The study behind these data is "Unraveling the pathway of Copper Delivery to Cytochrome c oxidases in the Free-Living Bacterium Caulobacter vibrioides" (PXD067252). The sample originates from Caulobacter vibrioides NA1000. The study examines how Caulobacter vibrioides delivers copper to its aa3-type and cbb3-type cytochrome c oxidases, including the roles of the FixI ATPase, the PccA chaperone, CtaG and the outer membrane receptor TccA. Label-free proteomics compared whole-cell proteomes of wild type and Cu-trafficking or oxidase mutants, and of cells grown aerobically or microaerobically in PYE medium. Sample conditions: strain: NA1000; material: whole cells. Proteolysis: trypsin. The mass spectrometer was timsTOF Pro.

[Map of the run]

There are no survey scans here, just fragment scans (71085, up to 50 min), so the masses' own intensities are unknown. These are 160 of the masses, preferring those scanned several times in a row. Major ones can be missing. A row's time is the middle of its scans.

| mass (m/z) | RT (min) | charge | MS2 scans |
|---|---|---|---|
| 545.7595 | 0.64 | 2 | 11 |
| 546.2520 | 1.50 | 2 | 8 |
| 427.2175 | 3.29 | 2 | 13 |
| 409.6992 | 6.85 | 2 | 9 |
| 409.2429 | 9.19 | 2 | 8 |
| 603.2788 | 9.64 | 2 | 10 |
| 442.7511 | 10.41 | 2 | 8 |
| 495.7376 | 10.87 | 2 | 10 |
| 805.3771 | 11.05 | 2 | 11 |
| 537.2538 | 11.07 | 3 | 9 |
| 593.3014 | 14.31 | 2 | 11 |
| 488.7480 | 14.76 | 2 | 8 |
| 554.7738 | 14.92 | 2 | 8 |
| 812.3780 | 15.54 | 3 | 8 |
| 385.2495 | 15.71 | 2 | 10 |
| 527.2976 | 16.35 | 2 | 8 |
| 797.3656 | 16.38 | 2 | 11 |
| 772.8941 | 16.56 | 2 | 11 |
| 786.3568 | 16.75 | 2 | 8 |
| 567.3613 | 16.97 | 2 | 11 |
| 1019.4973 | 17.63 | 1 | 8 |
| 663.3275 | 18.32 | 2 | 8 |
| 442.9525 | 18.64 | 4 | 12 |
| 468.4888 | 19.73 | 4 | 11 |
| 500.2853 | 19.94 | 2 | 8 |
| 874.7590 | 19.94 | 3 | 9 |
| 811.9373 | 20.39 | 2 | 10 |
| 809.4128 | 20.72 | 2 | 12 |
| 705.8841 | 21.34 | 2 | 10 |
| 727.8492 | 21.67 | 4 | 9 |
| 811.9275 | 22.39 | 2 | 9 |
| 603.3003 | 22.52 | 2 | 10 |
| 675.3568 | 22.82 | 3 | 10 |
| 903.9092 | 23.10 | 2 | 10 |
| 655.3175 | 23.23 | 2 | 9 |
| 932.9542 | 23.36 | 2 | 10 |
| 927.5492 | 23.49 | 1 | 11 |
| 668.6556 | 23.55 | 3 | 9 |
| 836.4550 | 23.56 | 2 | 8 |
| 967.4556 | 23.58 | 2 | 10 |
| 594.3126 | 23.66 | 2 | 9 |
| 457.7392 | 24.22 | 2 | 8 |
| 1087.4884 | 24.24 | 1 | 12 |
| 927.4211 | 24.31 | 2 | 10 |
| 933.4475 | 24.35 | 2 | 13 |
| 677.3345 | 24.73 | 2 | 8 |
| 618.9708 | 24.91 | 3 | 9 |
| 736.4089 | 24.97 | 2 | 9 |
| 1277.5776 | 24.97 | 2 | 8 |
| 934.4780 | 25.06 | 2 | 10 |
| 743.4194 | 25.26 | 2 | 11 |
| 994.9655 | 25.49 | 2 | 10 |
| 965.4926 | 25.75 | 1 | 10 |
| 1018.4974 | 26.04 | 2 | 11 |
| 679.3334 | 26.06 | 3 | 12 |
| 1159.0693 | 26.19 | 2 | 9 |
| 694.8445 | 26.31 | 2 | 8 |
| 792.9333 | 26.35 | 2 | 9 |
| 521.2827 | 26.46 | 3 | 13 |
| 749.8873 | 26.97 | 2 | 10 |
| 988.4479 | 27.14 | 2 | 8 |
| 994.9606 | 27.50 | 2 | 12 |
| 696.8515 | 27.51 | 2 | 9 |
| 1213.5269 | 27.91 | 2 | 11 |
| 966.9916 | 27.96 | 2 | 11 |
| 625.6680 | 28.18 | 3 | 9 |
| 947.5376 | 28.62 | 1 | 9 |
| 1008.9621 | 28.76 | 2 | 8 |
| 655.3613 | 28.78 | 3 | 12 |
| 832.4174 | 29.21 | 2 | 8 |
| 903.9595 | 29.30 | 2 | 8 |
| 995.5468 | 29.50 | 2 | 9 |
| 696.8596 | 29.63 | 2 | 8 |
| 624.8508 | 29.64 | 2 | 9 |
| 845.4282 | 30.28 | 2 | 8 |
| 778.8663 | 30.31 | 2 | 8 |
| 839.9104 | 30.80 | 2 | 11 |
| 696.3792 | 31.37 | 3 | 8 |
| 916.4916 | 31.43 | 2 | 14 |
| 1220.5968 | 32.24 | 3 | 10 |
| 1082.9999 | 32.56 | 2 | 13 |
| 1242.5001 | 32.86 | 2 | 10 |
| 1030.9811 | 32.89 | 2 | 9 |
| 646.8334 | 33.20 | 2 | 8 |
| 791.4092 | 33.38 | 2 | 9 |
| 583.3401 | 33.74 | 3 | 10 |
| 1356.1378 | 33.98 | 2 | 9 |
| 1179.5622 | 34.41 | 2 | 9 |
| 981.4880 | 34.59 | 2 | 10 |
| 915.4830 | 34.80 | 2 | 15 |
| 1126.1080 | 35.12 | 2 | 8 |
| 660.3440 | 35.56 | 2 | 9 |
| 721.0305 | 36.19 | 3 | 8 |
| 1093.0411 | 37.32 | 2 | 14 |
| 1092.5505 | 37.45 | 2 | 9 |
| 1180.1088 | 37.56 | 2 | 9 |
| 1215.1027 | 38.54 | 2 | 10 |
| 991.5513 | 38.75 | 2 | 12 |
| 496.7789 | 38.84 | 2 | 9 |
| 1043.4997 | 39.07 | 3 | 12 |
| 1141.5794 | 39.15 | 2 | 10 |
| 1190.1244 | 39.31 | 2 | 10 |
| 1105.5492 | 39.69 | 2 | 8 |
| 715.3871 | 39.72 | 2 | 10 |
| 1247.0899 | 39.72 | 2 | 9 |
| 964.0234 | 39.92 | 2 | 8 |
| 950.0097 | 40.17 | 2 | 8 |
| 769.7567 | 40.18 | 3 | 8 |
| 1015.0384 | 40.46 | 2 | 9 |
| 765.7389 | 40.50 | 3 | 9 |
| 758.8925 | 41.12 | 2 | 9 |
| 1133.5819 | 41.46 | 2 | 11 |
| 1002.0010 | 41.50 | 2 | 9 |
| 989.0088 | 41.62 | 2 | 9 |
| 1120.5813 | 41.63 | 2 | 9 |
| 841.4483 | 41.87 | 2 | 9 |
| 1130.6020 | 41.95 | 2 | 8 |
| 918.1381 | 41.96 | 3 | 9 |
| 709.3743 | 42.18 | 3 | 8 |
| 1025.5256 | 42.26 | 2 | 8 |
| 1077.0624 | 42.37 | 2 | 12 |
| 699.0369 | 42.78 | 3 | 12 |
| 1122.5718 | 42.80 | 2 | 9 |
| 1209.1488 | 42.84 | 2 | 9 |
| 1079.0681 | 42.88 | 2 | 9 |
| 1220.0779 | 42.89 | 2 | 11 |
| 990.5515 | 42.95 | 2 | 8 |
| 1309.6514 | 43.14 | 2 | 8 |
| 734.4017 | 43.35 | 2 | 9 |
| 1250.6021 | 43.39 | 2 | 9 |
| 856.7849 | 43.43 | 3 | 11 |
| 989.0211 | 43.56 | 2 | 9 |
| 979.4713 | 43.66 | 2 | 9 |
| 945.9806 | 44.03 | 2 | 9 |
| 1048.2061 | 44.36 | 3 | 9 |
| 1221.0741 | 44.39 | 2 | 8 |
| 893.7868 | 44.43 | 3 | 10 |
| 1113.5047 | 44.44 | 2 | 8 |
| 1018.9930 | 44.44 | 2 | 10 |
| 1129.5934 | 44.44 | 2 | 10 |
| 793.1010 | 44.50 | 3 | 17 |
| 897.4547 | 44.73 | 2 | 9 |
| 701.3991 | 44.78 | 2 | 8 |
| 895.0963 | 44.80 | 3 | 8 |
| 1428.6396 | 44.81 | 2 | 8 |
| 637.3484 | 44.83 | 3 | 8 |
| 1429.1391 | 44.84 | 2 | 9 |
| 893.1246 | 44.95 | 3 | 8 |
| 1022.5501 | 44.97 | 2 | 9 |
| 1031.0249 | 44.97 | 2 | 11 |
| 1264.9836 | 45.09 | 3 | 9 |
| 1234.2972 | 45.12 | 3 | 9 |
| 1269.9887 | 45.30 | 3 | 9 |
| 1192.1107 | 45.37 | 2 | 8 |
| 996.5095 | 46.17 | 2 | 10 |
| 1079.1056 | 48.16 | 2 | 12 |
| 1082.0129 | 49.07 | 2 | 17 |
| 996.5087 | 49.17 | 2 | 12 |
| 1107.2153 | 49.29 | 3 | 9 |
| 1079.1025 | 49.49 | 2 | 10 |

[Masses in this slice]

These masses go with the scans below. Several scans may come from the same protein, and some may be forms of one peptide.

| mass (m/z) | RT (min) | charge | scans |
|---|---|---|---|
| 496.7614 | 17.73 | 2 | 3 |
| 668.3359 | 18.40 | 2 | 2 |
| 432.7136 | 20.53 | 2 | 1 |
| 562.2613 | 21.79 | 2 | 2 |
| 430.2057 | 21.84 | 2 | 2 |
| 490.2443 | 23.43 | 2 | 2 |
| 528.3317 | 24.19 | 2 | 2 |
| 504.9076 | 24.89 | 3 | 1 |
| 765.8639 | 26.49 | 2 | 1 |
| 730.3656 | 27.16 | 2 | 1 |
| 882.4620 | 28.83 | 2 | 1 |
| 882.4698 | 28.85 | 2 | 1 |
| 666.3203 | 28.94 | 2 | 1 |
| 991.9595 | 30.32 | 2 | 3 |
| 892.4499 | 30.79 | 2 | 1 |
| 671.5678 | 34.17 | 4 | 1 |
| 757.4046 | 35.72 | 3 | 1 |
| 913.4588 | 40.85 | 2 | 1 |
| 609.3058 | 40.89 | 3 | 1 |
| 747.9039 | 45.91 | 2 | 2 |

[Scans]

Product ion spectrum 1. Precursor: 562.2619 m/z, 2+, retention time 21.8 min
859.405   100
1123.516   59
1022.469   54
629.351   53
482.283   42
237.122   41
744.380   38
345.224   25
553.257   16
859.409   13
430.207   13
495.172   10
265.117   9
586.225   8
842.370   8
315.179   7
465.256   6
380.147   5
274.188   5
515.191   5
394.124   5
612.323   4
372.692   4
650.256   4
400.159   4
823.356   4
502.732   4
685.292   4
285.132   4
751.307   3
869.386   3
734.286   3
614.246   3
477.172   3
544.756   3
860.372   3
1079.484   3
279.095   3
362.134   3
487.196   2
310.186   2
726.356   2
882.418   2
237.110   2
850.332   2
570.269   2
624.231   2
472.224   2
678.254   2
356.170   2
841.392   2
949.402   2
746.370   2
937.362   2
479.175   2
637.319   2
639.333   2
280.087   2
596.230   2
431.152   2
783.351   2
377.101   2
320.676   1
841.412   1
Plausible peptides:
1) TYDDFHAVR | 99%
From: ABC transporter ATP-binding protein (CCNA_03408, A0A0H3CC83)
Peaks accounted for: 859.405 [y7], 1123.516 [p], 1022.469 [y8], 629.351 [y5], 482.283 [y4], 237.122 [a2], 744.380 [y6], 345.224 [y3], 553.257 [p-18^2], 430.207 [y7^2], 495.172 [b4], 265.117 [b2], 842.370 [y7-17], 315.179 [y5^2], 465.256 [y4-17], 380.147 [b3], 274.188 [y2], 515.191 [internal DDFH], 394.124 [internal YDD], 612.323 [y5-17], 372.692 [y6^2], 400.159 [internal DFH], 502.732 [y8-18^2], 285.132 [internal FH], 279.095 [internal YD], 362.134 [b3-18], 850.332 [b7], 624.231 [b5-18], 356.170 [internal FHA], 841.392 [y7-18], 949.402 [b8]

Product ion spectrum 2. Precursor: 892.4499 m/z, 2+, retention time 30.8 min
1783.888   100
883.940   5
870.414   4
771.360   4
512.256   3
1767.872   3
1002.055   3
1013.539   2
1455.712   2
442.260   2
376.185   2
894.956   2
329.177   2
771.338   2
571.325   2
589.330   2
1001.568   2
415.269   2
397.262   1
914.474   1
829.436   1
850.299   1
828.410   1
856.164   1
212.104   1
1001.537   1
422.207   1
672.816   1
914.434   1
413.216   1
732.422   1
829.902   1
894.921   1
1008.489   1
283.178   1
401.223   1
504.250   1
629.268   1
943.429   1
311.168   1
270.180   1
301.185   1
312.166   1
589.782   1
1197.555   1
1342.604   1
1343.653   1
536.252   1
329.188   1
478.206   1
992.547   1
Plausible peptides:
1) GATVLFSTHVMQHAER | 99%
From: ABC transporter ATP-binding protein (CCNA_03408, A0A0H3CC83)
Peaks accounted for: 1783.888 [p], 883.940 [p-17^2], 870.414 [y7], 771.360 [y6], 512.256 [y4], 1013.539 [b10], 1455.712 [y12], 442.260 [b5], 329.177 [b4], 571.325 [b6-18], 589.330 [b6], 914.474 [b9], 828.410 [y14^2], 212.104 [b3-18], 504.250 [y8^2], 311.168 [b4-18], 301.185 [a4], 589.782 [y10-17^2]

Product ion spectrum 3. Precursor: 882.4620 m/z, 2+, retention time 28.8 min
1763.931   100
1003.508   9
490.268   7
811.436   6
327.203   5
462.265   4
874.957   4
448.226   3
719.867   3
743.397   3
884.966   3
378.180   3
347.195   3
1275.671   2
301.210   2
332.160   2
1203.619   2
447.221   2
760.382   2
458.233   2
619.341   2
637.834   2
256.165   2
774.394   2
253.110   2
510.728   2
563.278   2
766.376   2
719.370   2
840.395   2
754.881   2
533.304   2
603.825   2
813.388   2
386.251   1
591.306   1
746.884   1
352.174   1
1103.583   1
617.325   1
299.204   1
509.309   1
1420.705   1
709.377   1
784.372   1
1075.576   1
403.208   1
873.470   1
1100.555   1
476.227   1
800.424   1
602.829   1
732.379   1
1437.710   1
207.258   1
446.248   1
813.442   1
Plausible peptides:
1) AALAYATVGSNRLEEAK | 90%
From: Glyoxalase family protein (CCNA_00112, A0A0H3C4I4)
Peaks accounted for: 1763.931 [p], 1003.508 [y9], 490.268 [b5], 811.436 [y15^2], 327.203 [b4], 743.397 [b8-18], 347.195 [y3], 1203.619 [y11], 458.233 [y4-18], 637.834 [y12^2], 256.165 [b3], 719.370 [y13^2], 754.881 [y14^2], 299.204 [a4], 1420.705 [y13-17], 709.377 [b14^2], 873.470 [p-18^2], 476.227 [y4], 800.424 [b9-18], 1437.710 [y13]

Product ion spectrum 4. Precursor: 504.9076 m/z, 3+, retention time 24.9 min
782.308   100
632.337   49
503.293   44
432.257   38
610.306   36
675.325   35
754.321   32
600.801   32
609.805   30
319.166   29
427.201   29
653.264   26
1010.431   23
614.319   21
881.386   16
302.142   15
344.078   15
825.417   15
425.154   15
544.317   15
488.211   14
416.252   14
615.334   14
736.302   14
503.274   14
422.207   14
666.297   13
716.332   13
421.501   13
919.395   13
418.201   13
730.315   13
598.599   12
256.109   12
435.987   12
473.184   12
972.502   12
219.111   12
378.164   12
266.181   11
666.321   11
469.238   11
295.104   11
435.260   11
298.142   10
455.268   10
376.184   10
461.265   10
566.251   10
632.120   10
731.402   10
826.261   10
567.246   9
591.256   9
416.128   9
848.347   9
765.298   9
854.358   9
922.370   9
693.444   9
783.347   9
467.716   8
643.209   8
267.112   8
Plausible peptides:
1) YMSRDEVEALGSR | 99%
From: CRP-family transcription regulator (CCNA_01478, A0A0H3C6P7)
Peaks accounted for: 782.308 [b6], 632.337 [y6], 503.293 [y5], 432.257 [y4], 610.306 [y11^2 iso1], 675.325 [y12^2], 754.321 [a6], 600.801 [y11-18^2], 609.805 [y11^2], 653.264 [b5], 1010.431 [b8], 614.319 [y6-18], 881.386 [b7], 302.142 [y3-17], 488.211 [internal SRDE], 422.207 [y8-17^2], 473.184 [internal DEVE], 666.321 [y12-18^2], 731.402 [y7], 765.298 [b6-17], 267.112 [a2]

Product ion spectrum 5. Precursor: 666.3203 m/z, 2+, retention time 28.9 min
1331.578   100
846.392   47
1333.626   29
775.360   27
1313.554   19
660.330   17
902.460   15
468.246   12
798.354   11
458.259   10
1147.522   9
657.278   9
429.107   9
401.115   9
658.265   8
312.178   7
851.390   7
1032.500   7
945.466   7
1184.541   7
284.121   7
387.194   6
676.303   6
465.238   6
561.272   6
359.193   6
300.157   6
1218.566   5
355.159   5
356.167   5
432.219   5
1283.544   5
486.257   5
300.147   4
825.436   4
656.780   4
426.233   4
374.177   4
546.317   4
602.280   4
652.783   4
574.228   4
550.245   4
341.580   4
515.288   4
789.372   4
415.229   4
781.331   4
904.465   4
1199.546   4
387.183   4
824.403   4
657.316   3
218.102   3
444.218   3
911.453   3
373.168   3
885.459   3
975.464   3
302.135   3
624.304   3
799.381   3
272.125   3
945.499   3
Plausible peptides:
1) IADSVADDIEAGR | 90%
From: GntR-family transcriptional regulator (CCNA_02904, A0A0H3CAZ4)
Peaks accounted for: 846.392 [y8], 775.360 [y7], 660.330 [y6], 468.246 [b5-18], 458.259 [a5], 1147.522 [y11], 1032.500 [y10], 945.466 [y9], 359.193 [a4], 300.157 [b3], 1218.566 [y12], 432.219 [y4], 486.257 [b5], 387.183 [b4], 657.316 [p-18^2], 302.135 [internal DSV]

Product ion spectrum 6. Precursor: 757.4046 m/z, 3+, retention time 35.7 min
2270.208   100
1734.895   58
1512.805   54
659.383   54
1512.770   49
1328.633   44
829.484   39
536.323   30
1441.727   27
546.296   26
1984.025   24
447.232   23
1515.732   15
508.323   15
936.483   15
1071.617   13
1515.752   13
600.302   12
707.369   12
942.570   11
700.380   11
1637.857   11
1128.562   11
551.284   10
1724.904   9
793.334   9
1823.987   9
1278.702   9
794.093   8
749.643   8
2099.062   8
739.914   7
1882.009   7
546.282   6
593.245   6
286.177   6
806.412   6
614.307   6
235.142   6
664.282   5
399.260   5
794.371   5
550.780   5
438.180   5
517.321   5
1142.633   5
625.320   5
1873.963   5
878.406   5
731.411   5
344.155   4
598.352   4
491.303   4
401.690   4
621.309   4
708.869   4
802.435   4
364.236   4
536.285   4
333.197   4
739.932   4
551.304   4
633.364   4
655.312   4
Plausible peptides:
1) TAIIHPC(+57.02)PTHAELAVLVGSQR | 99%
From: CRP-family transcription regulator (CCNA_01478, A0A0H3C6P7)
Peaks accounted for: 2270.208 [p], 1734.895 [y16], 659.383 [y6], 1512.770 [b14], 1328.633 [b12], 829.484 [y8], 536.323 [b5], 1441.727 [b13], 546.296 [y5], 447.232 [y4], 508.323 [a5], 936.483 [y17^2], 1071.617 [y10], 600.302 [b11^2], 942.570 [y9], 1637.857 [y15], 1128.562 [b10], 1724.904 [b16], 1823.987 [b17], 286.177 [b3], 806.412 [b15^2], 664.282 [internal PC(+57.02)PTHA], 399.260 [b4], 1142.633 [y11], 364.236 [internal IIH], 633.364 [b6]

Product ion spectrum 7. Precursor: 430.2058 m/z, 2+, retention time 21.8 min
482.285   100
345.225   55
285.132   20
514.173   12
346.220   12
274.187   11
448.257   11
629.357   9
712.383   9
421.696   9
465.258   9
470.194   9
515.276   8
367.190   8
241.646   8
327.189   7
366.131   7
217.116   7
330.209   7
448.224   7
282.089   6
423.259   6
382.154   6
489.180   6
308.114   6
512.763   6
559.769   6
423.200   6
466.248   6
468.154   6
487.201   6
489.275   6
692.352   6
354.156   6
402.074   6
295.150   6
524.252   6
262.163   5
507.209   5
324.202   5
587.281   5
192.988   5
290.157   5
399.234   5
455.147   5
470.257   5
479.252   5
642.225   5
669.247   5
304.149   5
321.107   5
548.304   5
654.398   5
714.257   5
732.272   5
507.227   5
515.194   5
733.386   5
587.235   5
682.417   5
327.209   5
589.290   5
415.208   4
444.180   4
Relative to scan 1, this peptide measures about 264.11 Da lighter. Shared peaks include scan 1's y2, y3, y4 and y5.
Plausible peptides:
1) DDFHAVR | 85%
From: ABC transporter ATP-binding protein (CCNA_03408, A0A0H3CC83)
Peaks accounted for: 482.285 [y4], 345.225 [y3], 274.187 [y2], 629.357 [y5], 421.696 [p-17^2], 465.258 [y4-17], 241.646 [y4^2], 515.194 [b4]

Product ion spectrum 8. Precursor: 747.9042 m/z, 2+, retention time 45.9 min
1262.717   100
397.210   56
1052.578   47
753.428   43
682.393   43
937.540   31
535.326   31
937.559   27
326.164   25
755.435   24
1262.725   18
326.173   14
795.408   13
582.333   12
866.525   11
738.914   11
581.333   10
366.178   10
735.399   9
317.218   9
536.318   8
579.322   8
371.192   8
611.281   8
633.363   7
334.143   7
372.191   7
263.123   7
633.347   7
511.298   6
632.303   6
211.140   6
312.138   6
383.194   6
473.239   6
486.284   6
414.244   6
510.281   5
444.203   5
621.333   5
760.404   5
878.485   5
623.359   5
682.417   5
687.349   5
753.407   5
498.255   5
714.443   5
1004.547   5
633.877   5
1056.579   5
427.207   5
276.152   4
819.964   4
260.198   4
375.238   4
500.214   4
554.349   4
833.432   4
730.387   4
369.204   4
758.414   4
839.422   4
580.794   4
Plausible peptides:
1) MTPIDAIAFFAGLK | 99%
From: ABC transporter ATP-binding protein (CCNA_03408, A0A0H3CC83)
Peaks accounted for: 1262.717 [y12], 397.210 [internal PIDA], 1052.578 [y10], 753.428 [y7], 682.393 [y6], 535.326 [y5], 937.559 [y9], 326.173 [internal PID], 795.408 [b8-18], 866.525 [y8], 581.333 [internal PIDAIA], 317.218 [y3], 371.192 [internal DAIA], 611.281 [b6-18], 312.138 [b3-18], 260.198 [y2]

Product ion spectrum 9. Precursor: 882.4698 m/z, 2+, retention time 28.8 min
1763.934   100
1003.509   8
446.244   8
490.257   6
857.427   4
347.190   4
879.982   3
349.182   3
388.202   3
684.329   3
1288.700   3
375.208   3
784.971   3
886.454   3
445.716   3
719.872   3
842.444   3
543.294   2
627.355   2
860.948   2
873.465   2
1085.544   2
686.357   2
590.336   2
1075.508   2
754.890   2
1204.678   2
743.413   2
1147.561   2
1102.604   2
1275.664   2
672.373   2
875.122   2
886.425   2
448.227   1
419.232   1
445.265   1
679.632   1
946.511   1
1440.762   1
The same precursor as scan 3 and at about the same time. The peaks in common include scan 3's b5, y3, y9 and y14^2.
Plausible peptides:
1) AALAYATVGSNRLEEAK | 90%
From: Glyoxalase family protein (CCNA_00112, A0A0H3C4I4)
Peaks accounted for: 1763.934 [p], 1003.509 [y9], 490.257 [b5], 347.190 [y3], 1288.700 [b13], 842.444 [y7-17], 543.294 [b6-18], 873.465 [p-18^2], 1085.544 [y10-17], 754.890 [y14^2], 743.413 [b8-18], 1102.604 [y10], 946.511 [y8]

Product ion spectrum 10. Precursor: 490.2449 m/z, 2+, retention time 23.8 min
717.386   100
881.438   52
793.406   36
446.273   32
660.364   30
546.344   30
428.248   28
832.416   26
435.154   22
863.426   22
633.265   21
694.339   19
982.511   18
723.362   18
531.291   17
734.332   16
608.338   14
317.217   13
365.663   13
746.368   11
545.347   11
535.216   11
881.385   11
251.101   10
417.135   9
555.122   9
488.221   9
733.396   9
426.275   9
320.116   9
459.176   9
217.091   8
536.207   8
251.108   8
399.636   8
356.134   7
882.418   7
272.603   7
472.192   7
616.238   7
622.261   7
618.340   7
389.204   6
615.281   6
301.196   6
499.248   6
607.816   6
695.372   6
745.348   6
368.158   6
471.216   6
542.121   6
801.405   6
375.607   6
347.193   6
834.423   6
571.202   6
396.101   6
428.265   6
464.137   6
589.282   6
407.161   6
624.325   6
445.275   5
Plausible peptides:
1) FDGDVVTAR | 99%
From: ABC transporter ATP-binding protein (CCNA_03408, A0A0H3CC83)
Peaks accounted for: 717.386 [y7], 446.273 [y4], 660.364 [y6], 832.416 [y8], 435.154 [b4], 734.332 [b7], 545.347 [y5], 417.135 [b4-18], 615.281 [b6-18], 428.265 [y4-18]

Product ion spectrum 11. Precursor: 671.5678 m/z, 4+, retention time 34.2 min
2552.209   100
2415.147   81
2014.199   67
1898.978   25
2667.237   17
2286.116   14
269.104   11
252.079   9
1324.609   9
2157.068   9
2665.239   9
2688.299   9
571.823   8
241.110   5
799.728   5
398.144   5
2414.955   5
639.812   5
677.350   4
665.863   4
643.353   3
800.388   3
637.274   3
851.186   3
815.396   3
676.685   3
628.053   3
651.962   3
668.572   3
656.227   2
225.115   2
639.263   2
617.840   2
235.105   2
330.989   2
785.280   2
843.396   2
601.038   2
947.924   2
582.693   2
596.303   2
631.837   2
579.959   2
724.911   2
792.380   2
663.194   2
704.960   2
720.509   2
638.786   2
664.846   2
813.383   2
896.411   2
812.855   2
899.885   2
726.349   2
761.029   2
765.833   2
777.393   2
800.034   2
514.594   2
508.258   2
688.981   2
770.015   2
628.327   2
Plausible peptides:
1) MHEEEEIRGEDADREFHLTIAR | 90%
From: GntR-family transcriptional regulator (CCNA_02904, A0A0H3CAZ4)
Peaks accounted for: 2552.209 [y21], 2415.147 [y20], 1898.978 [y16], 2286.116 [y19], 269.104 [b2], 2157.068 [y18], 571.823 [y9^2], 241.110 [a2], 398.144 [b3], 815.396 [y14^2], 676.685 [y17^3], 656.227 [b5], 785.280 [b6], 664.846 [y11^2], 813.383 [b20^3]

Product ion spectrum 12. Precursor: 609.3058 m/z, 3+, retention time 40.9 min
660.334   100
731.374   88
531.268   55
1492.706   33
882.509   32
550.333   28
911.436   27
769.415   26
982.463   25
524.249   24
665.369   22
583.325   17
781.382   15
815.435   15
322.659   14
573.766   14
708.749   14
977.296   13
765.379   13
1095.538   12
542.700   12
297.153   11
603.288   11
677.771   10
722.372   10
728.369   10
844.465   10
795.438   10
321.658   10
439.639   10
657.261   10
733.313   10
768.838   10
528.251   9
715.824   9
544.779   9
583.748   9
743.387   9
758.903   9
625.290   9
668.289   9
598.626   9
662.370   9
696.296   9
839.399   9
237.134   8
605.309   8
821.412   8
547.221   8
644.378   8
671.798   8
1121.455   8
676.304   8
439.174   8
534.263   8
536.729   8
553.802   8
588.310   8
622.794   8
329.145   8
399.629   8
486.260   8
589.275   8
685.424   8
Plausible peptides:
1) SLHVLDMDALAQEVER | 90%
From: CRP-family transcription regulator (CCNA_01478, A0A0H3C6P7)
Peaks accounted for: 660.334 [y5], 731.374 [y6], 550.333 [b5], 911.436 [b8], 982.463 [b9], 665.369 [b6], 1095.538 [b10], 844.465 [y7], 321.658 [y5-18^2], 329.145 [internal AQE]

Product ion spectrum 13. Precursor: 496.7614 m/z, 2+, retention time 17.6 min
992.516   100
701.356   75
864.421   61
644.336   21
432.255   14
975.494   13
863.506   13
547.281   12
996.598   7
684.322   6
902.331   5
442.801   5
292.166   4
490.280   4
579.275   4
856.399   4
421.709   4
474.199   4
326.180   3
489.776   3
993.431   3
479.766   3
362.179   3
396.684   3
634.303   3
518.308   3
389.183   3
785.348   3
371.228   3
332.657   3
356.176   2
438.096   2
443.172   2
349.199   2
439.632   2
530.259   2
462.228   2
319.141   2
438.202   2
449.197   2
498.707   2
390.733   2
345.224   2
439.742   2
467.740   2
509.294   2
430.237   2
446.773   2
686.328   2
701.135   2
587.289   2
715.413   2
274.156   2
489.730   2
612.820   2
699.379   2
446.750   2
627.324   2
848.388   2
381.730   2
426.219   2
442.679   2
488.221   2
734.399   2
Plausible peptides:
1) KYGPDSIGR | 99%
From: Uncharacterized protein CC_0952 (CC_0952, Q45979)
Peaks accounted for: 992.516 [p], 701.356 [y7], 864.421 [y8], 644.336 [y6], 432.255 [y4], 547.281 [y5], 292.166 [b2], 530.259 [y5-17], 345.224 [y3], 274.156 [b2-18]

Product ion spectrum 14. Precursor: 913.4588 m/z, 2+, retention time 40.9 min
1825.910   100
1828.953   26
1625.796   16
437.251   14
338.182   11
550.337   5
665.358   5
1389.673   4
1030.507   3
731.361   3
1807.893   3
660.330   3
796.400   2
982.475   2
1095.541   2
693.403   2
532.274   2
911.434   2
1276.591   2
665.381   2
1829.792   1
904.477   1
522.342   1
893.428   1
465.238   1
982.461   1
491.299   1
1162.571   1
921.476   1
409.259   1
Same neutral mass as scan 12, at another charge and at about the same time. Recurring here: scan 12's b5, b6, b8, b9, b10, y5 and y6.
Plausible peptides:
1) SLHVLDMDALAQEVER | 99%
From: CRP-family transcription regulator (CCNA_01478, A0A0H3C6P7)
Peaks accounted for: 1825.910 [p], 1625.796 [y14], 437.251 [b4], 338.182 [b3], 550.337 [b5], 665.358 [b6], 1389.673 [y12], 1030.507 [y9], 731.361 [y6], 660.330 [y5], 796.400 [b7], 1095.541 [b10], 532.274 [y4], 911.434 [b8], 1276.591 [y11], 522.342 [a5], 893.428 [b8-18], 982.461 [b9], 409.259 [a4]

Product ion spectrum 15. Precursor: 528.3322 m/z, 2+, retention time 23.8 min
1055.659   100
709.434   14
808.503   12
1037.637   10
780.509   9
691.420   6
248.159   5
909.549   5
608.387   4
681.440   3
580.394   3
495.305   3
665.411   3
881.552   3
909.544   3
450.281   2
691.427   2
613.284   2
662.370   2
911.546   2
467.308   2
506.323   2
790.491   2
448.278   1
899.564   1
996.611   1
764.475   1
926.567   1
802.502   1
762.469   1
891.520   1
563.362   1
Plausible peptides:
1) RPLGALTVTK | 99%
From: Enoyl-CoA hydratase (CCNA_00401, A0A0H3C585)
Peaks accounted for: 1055.659 [p], 709.434 [b7], 808.503 [b8], 780.509 [a8], 248.159 [y2], 909.549 [b9], 608.387 [b6], 681.440 [a7], 580.394 [a6], 495.305 [b5], 881.552 [y9-18], 450.281 [y9^2], 691.427 [b7-18], 467.308 [a5], 790.491 [b8-18], 448.278 [y4], 802.502 [y8]

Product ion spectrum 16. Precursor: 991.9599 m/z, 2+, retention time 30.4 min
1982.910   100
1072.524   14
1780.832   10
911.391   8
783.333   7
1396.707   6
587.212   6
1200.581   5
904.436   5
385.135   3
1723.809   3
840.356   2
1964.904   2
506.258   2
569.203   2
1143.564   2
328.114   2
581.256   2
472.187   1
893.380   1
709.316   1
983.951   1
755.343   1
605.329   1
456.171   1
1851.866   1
Plausible peptides:
1) MAGPDDPVGAPAPSDVTETR | 99%
From: Uncharacterized protein (CCNA_00877, A0A0H3C4U2)
Peaks accounted for: 1982.910 [p], 1072.524 [y10], 1780.832 [y18], 911.391 [b10], 783.333 [b8], 1396.707 [y14], 587.212 [b6], 1200.581 [y12], 904.436 [y8], 385.135 [internal GPDD], 1723.809 [y17], 840.356 [b9], 506.258 [y4], 569.203 [b6-18], 1143.564 [y11], 328.114 [internal PDD], 581.256 [internal PDDPVG], 472.187 [b5], 893.380 [b10-18], 755.343 [a8], 605.329 [y5], 1851.866 [y19]

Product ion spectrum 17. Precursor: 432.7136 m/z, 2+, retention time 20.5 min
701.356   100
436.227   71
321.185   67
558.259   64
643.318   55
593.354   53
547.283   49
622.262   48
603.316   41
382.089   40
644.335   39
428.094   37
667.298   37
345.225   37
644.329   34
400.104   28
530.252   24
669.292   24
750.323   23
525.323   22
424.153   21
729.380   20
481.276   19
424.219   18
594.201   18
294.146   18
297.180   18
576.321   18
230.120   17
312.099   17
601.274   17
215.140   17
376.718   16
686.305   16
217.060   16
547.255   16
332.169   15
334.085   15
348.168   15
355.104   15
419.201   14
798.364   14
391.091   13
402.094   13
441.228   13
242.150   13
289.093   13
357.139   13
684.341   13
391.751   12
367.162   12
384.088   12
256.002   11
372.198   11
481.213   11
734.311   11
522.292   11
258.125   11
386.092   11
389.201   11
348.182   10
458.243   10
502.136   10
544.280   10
Relative to scan 13, this peptide measures about 128.10 Da lighter. Shared peaks include scan 13's y3, y5, y6 and y7.
Plausible peptides:
1) YGPDSIGR | 95%
From: Uncharacterized protein CC_0952 (CC_0952, Q45979)
Peaks accounted for: 701.356 [y7], 547.283 [y5], 644.335 [y6], 345.225 [y3], 530.252 [y5-17], 684.341 [y7-17]

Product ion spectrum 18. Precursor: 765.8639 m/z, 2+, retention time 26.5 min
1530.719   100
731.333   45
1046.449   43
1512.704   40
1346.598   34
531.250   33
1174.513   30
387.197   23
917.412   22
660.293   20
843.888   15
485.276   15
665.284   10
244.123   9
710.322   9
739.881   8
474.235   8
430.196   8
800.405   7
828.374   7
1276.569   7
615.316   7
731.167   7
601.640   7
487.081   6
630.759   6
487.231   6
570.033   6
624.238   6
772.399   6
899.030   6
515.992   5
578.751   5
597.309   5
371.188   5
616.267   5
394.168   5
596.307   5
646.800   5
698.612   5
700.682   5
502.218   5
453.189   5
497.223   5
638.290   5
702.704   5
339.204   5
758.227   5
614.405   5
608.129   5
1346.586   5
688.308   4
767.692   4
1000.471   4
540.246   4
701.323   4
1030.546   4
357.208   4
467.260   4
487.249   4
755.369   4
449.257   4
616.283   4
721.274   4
Plausible peptides:
1) KAEDWALEGGANNR | 35%
From: Uncharacterized protein (CA606_07300, A0A290MJD9), if the peptide is right
Peaks accounted for: 474.235 [y4], 1000.471 [b9], 701.323 [b6]

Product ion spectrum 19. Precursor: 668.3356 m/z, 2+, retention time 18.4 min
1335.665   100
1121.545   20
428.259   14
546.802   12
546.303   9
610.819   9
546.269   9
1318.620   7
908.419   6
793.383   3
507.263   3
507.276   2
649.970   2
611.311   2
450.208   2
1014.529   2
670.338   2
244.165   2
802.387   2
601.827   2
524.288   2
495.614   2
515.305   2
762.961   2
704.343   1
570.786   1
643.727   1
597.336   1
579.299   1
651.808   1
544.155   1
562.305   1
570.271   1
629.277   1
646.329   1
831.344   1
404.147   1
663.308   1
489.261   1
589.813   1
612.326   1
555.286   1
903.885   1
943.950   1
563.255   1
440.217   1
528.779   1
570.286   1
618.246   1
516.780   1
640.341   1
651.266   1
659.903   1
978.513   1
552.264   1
Plausible peptides:
1) DEPPRTPDGPVR | 90%
From: Uncharacterized protein (CCNA_00877, A0A0H3C4U2)
Peaks accounted for: 1335.665 [p], 428.259 [y4], 546.802 [y10^2 iso1], 546.303 [y10^2], 610.819 [y11^2], 908.419 [b8], 793.383 [b7], 601.827 [y11-18^2], 489.261 [y9-17^2], 640.341 [y6]

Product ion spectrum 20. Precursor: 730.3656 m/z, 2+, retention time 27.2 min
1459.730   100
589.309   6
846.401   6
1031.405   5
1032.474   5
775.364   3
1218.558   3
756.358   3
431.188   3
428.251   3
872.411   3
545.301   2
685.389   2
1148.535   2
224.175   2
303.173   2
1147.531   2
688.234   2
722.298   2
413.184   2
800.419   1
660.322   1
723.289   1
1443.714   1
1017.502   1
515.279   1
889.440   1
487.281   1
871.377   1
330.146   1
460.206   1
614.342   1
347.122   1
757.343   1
Against scan 5, the neutral mass is about 128.09 Da heavier. The peaks in common include scan 5's y6, y7, y8, y11 and y12. Shifted by that mass: that scan's b3 to 428.251 (b4 here), b4 to 515.279 (b5 here), b5 to 614.342 (b6 here).
Plausible peptides:
1) KIADSVADDIEAGR | 90%
From: GntR-family transcriptional regulator (CCNA_02904, A0A0H3CAZ4)
Peaks accounted for: 1459.730 [p], 846.401 [y8], 775.364 [y7], 1218.558 [y12], 428.251 [b4], 545.301 [y5], 685.389 [b7], 1148.535 [y11 iso1], 224.175 [b2-18], 303.173 [y3], 1147.531 [y11], 800.419 [b8], 660.322 [y6], 515.279 [b5], 614.342 [b6], 757.343 [y7-18]

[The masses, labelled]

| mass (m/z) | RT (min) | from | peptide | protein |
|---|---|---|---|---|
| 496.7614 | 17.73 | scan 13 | KYGPDSIGR | CC_0952 |
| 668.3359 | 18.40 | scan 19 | DEPPRTPDGPVR | Uncharacterized protein (A0A0H3C4U2) |
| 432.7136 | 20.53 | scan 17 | YGPDSIGR | CC_0952 |
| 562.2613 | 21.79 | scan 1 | TYDDFHAVR | ABC transporter ATP-binding protein (A0A0H3CC83) |
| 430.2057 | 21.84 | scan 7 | DDFHAVR | ABC transporter ATP-binding protein (A0A0H3CC83) |
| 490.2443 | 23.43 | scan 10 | FDGDVVTAR | ABC transporter ATP-binding protein (A0A0H3CC83) |
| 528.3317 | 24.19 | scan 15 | RPLGALTVTK | Enoyl-CoA hydratase (A0A0H3C585) |
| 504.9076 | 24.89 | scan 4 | YMSRDEVEALGSR | CRP-family transcription regulator (A0A0H3C6P7) |
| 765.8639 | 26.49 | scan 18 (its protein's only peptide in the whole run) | KAEDWALEGGANNR (only a guess) | Uncharacterized protein (A0A290MJD9), if the peptide is right (rests on one peptide) |
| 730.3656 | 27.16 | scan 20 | KIADSVADDIEAGR | GntR-family transcriptional regulator (A0A0H3CAZ4) |
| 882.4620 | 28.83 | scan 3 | AALAYATVGSNRLEEAK | Glyoxalase family protein (A0A0H3C4I4) |
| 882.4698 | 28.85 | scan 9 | AALAYATVGSNRLEEAK | Glyoxalase family protein (A0A0H3C4I4) |
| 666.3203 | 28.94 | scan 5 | IADSVADDIEAGR | GntR-family transcriptional regulator (A0A0H3CAZ4) |
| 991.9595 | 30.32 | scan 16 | MAGPDDPVGAPAPSDVTETR | Uncharacterized protein (A0A0H3C4U2) |
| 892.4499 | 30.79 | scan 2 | GATVLFSTHVMQHAER | ABC transporter ATP-binding protein (A0A0H3CC83) |
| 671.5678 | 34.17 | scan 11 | MHEEEEIRGEDADREFHLTIAR | GntR-family transcriptional regulator (A0A0H3CAZ4) |
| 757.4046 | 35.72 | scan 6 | TAIIHPC(+57.02)PTHAELAVLVGSQR | CRP-family transcription regulator (A0A0H3C6P7) |
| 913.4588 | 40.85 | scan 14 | SLHVLDMDALAQEVER | CRP-family transcription regulator (A0A0H3C6P7) |
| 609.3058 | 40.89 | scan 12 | SLHVLDMDALAQEVER | CRP-family transcription regulator (A0A0H3C6P7) |
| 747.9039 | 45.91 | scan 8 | MTPIDAIAFFAGLK | ABC transporter ATP-binding protein (A0A0H3CC83) |

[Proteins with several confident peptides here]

- Scans 1, 2, 7, 8 and 10: 5 peptides of ABC transporter ATP-binding protein (CCNA_03408, A0A0H3CC83). These scans cover residues 13-21, 89-102, 182-197 and 212-220 of its 305 residues.
- Scans 4, 6, 12 and 14: 3 peptides of CRP-family transcription regulator (CCNA_01478, A0A0H3C6P7). These scans cover residues 32-44, 186-206 and 228-243 of its 248 residues.
- Scans 5, 11 and 20: 3 peptides of GntR-family transcriptional regulator (CCNA_02904, A0A0H3CAZ4). These scans cover residues 10-23 and 126-147 of its 249 residues.
- Scans 13 and 17: 2 peptides of Uncharacterized protein CC_0952 (CC_0952, Q45979). These scans cover residues 29-37 of its 106 residues.
- Scans 16 and 19: 2 peptides of Uncharacterized protein (CCNA_00877, A0A0H3C4U2). These scans cover residues 115-134 and 177-188 of its 202 residues.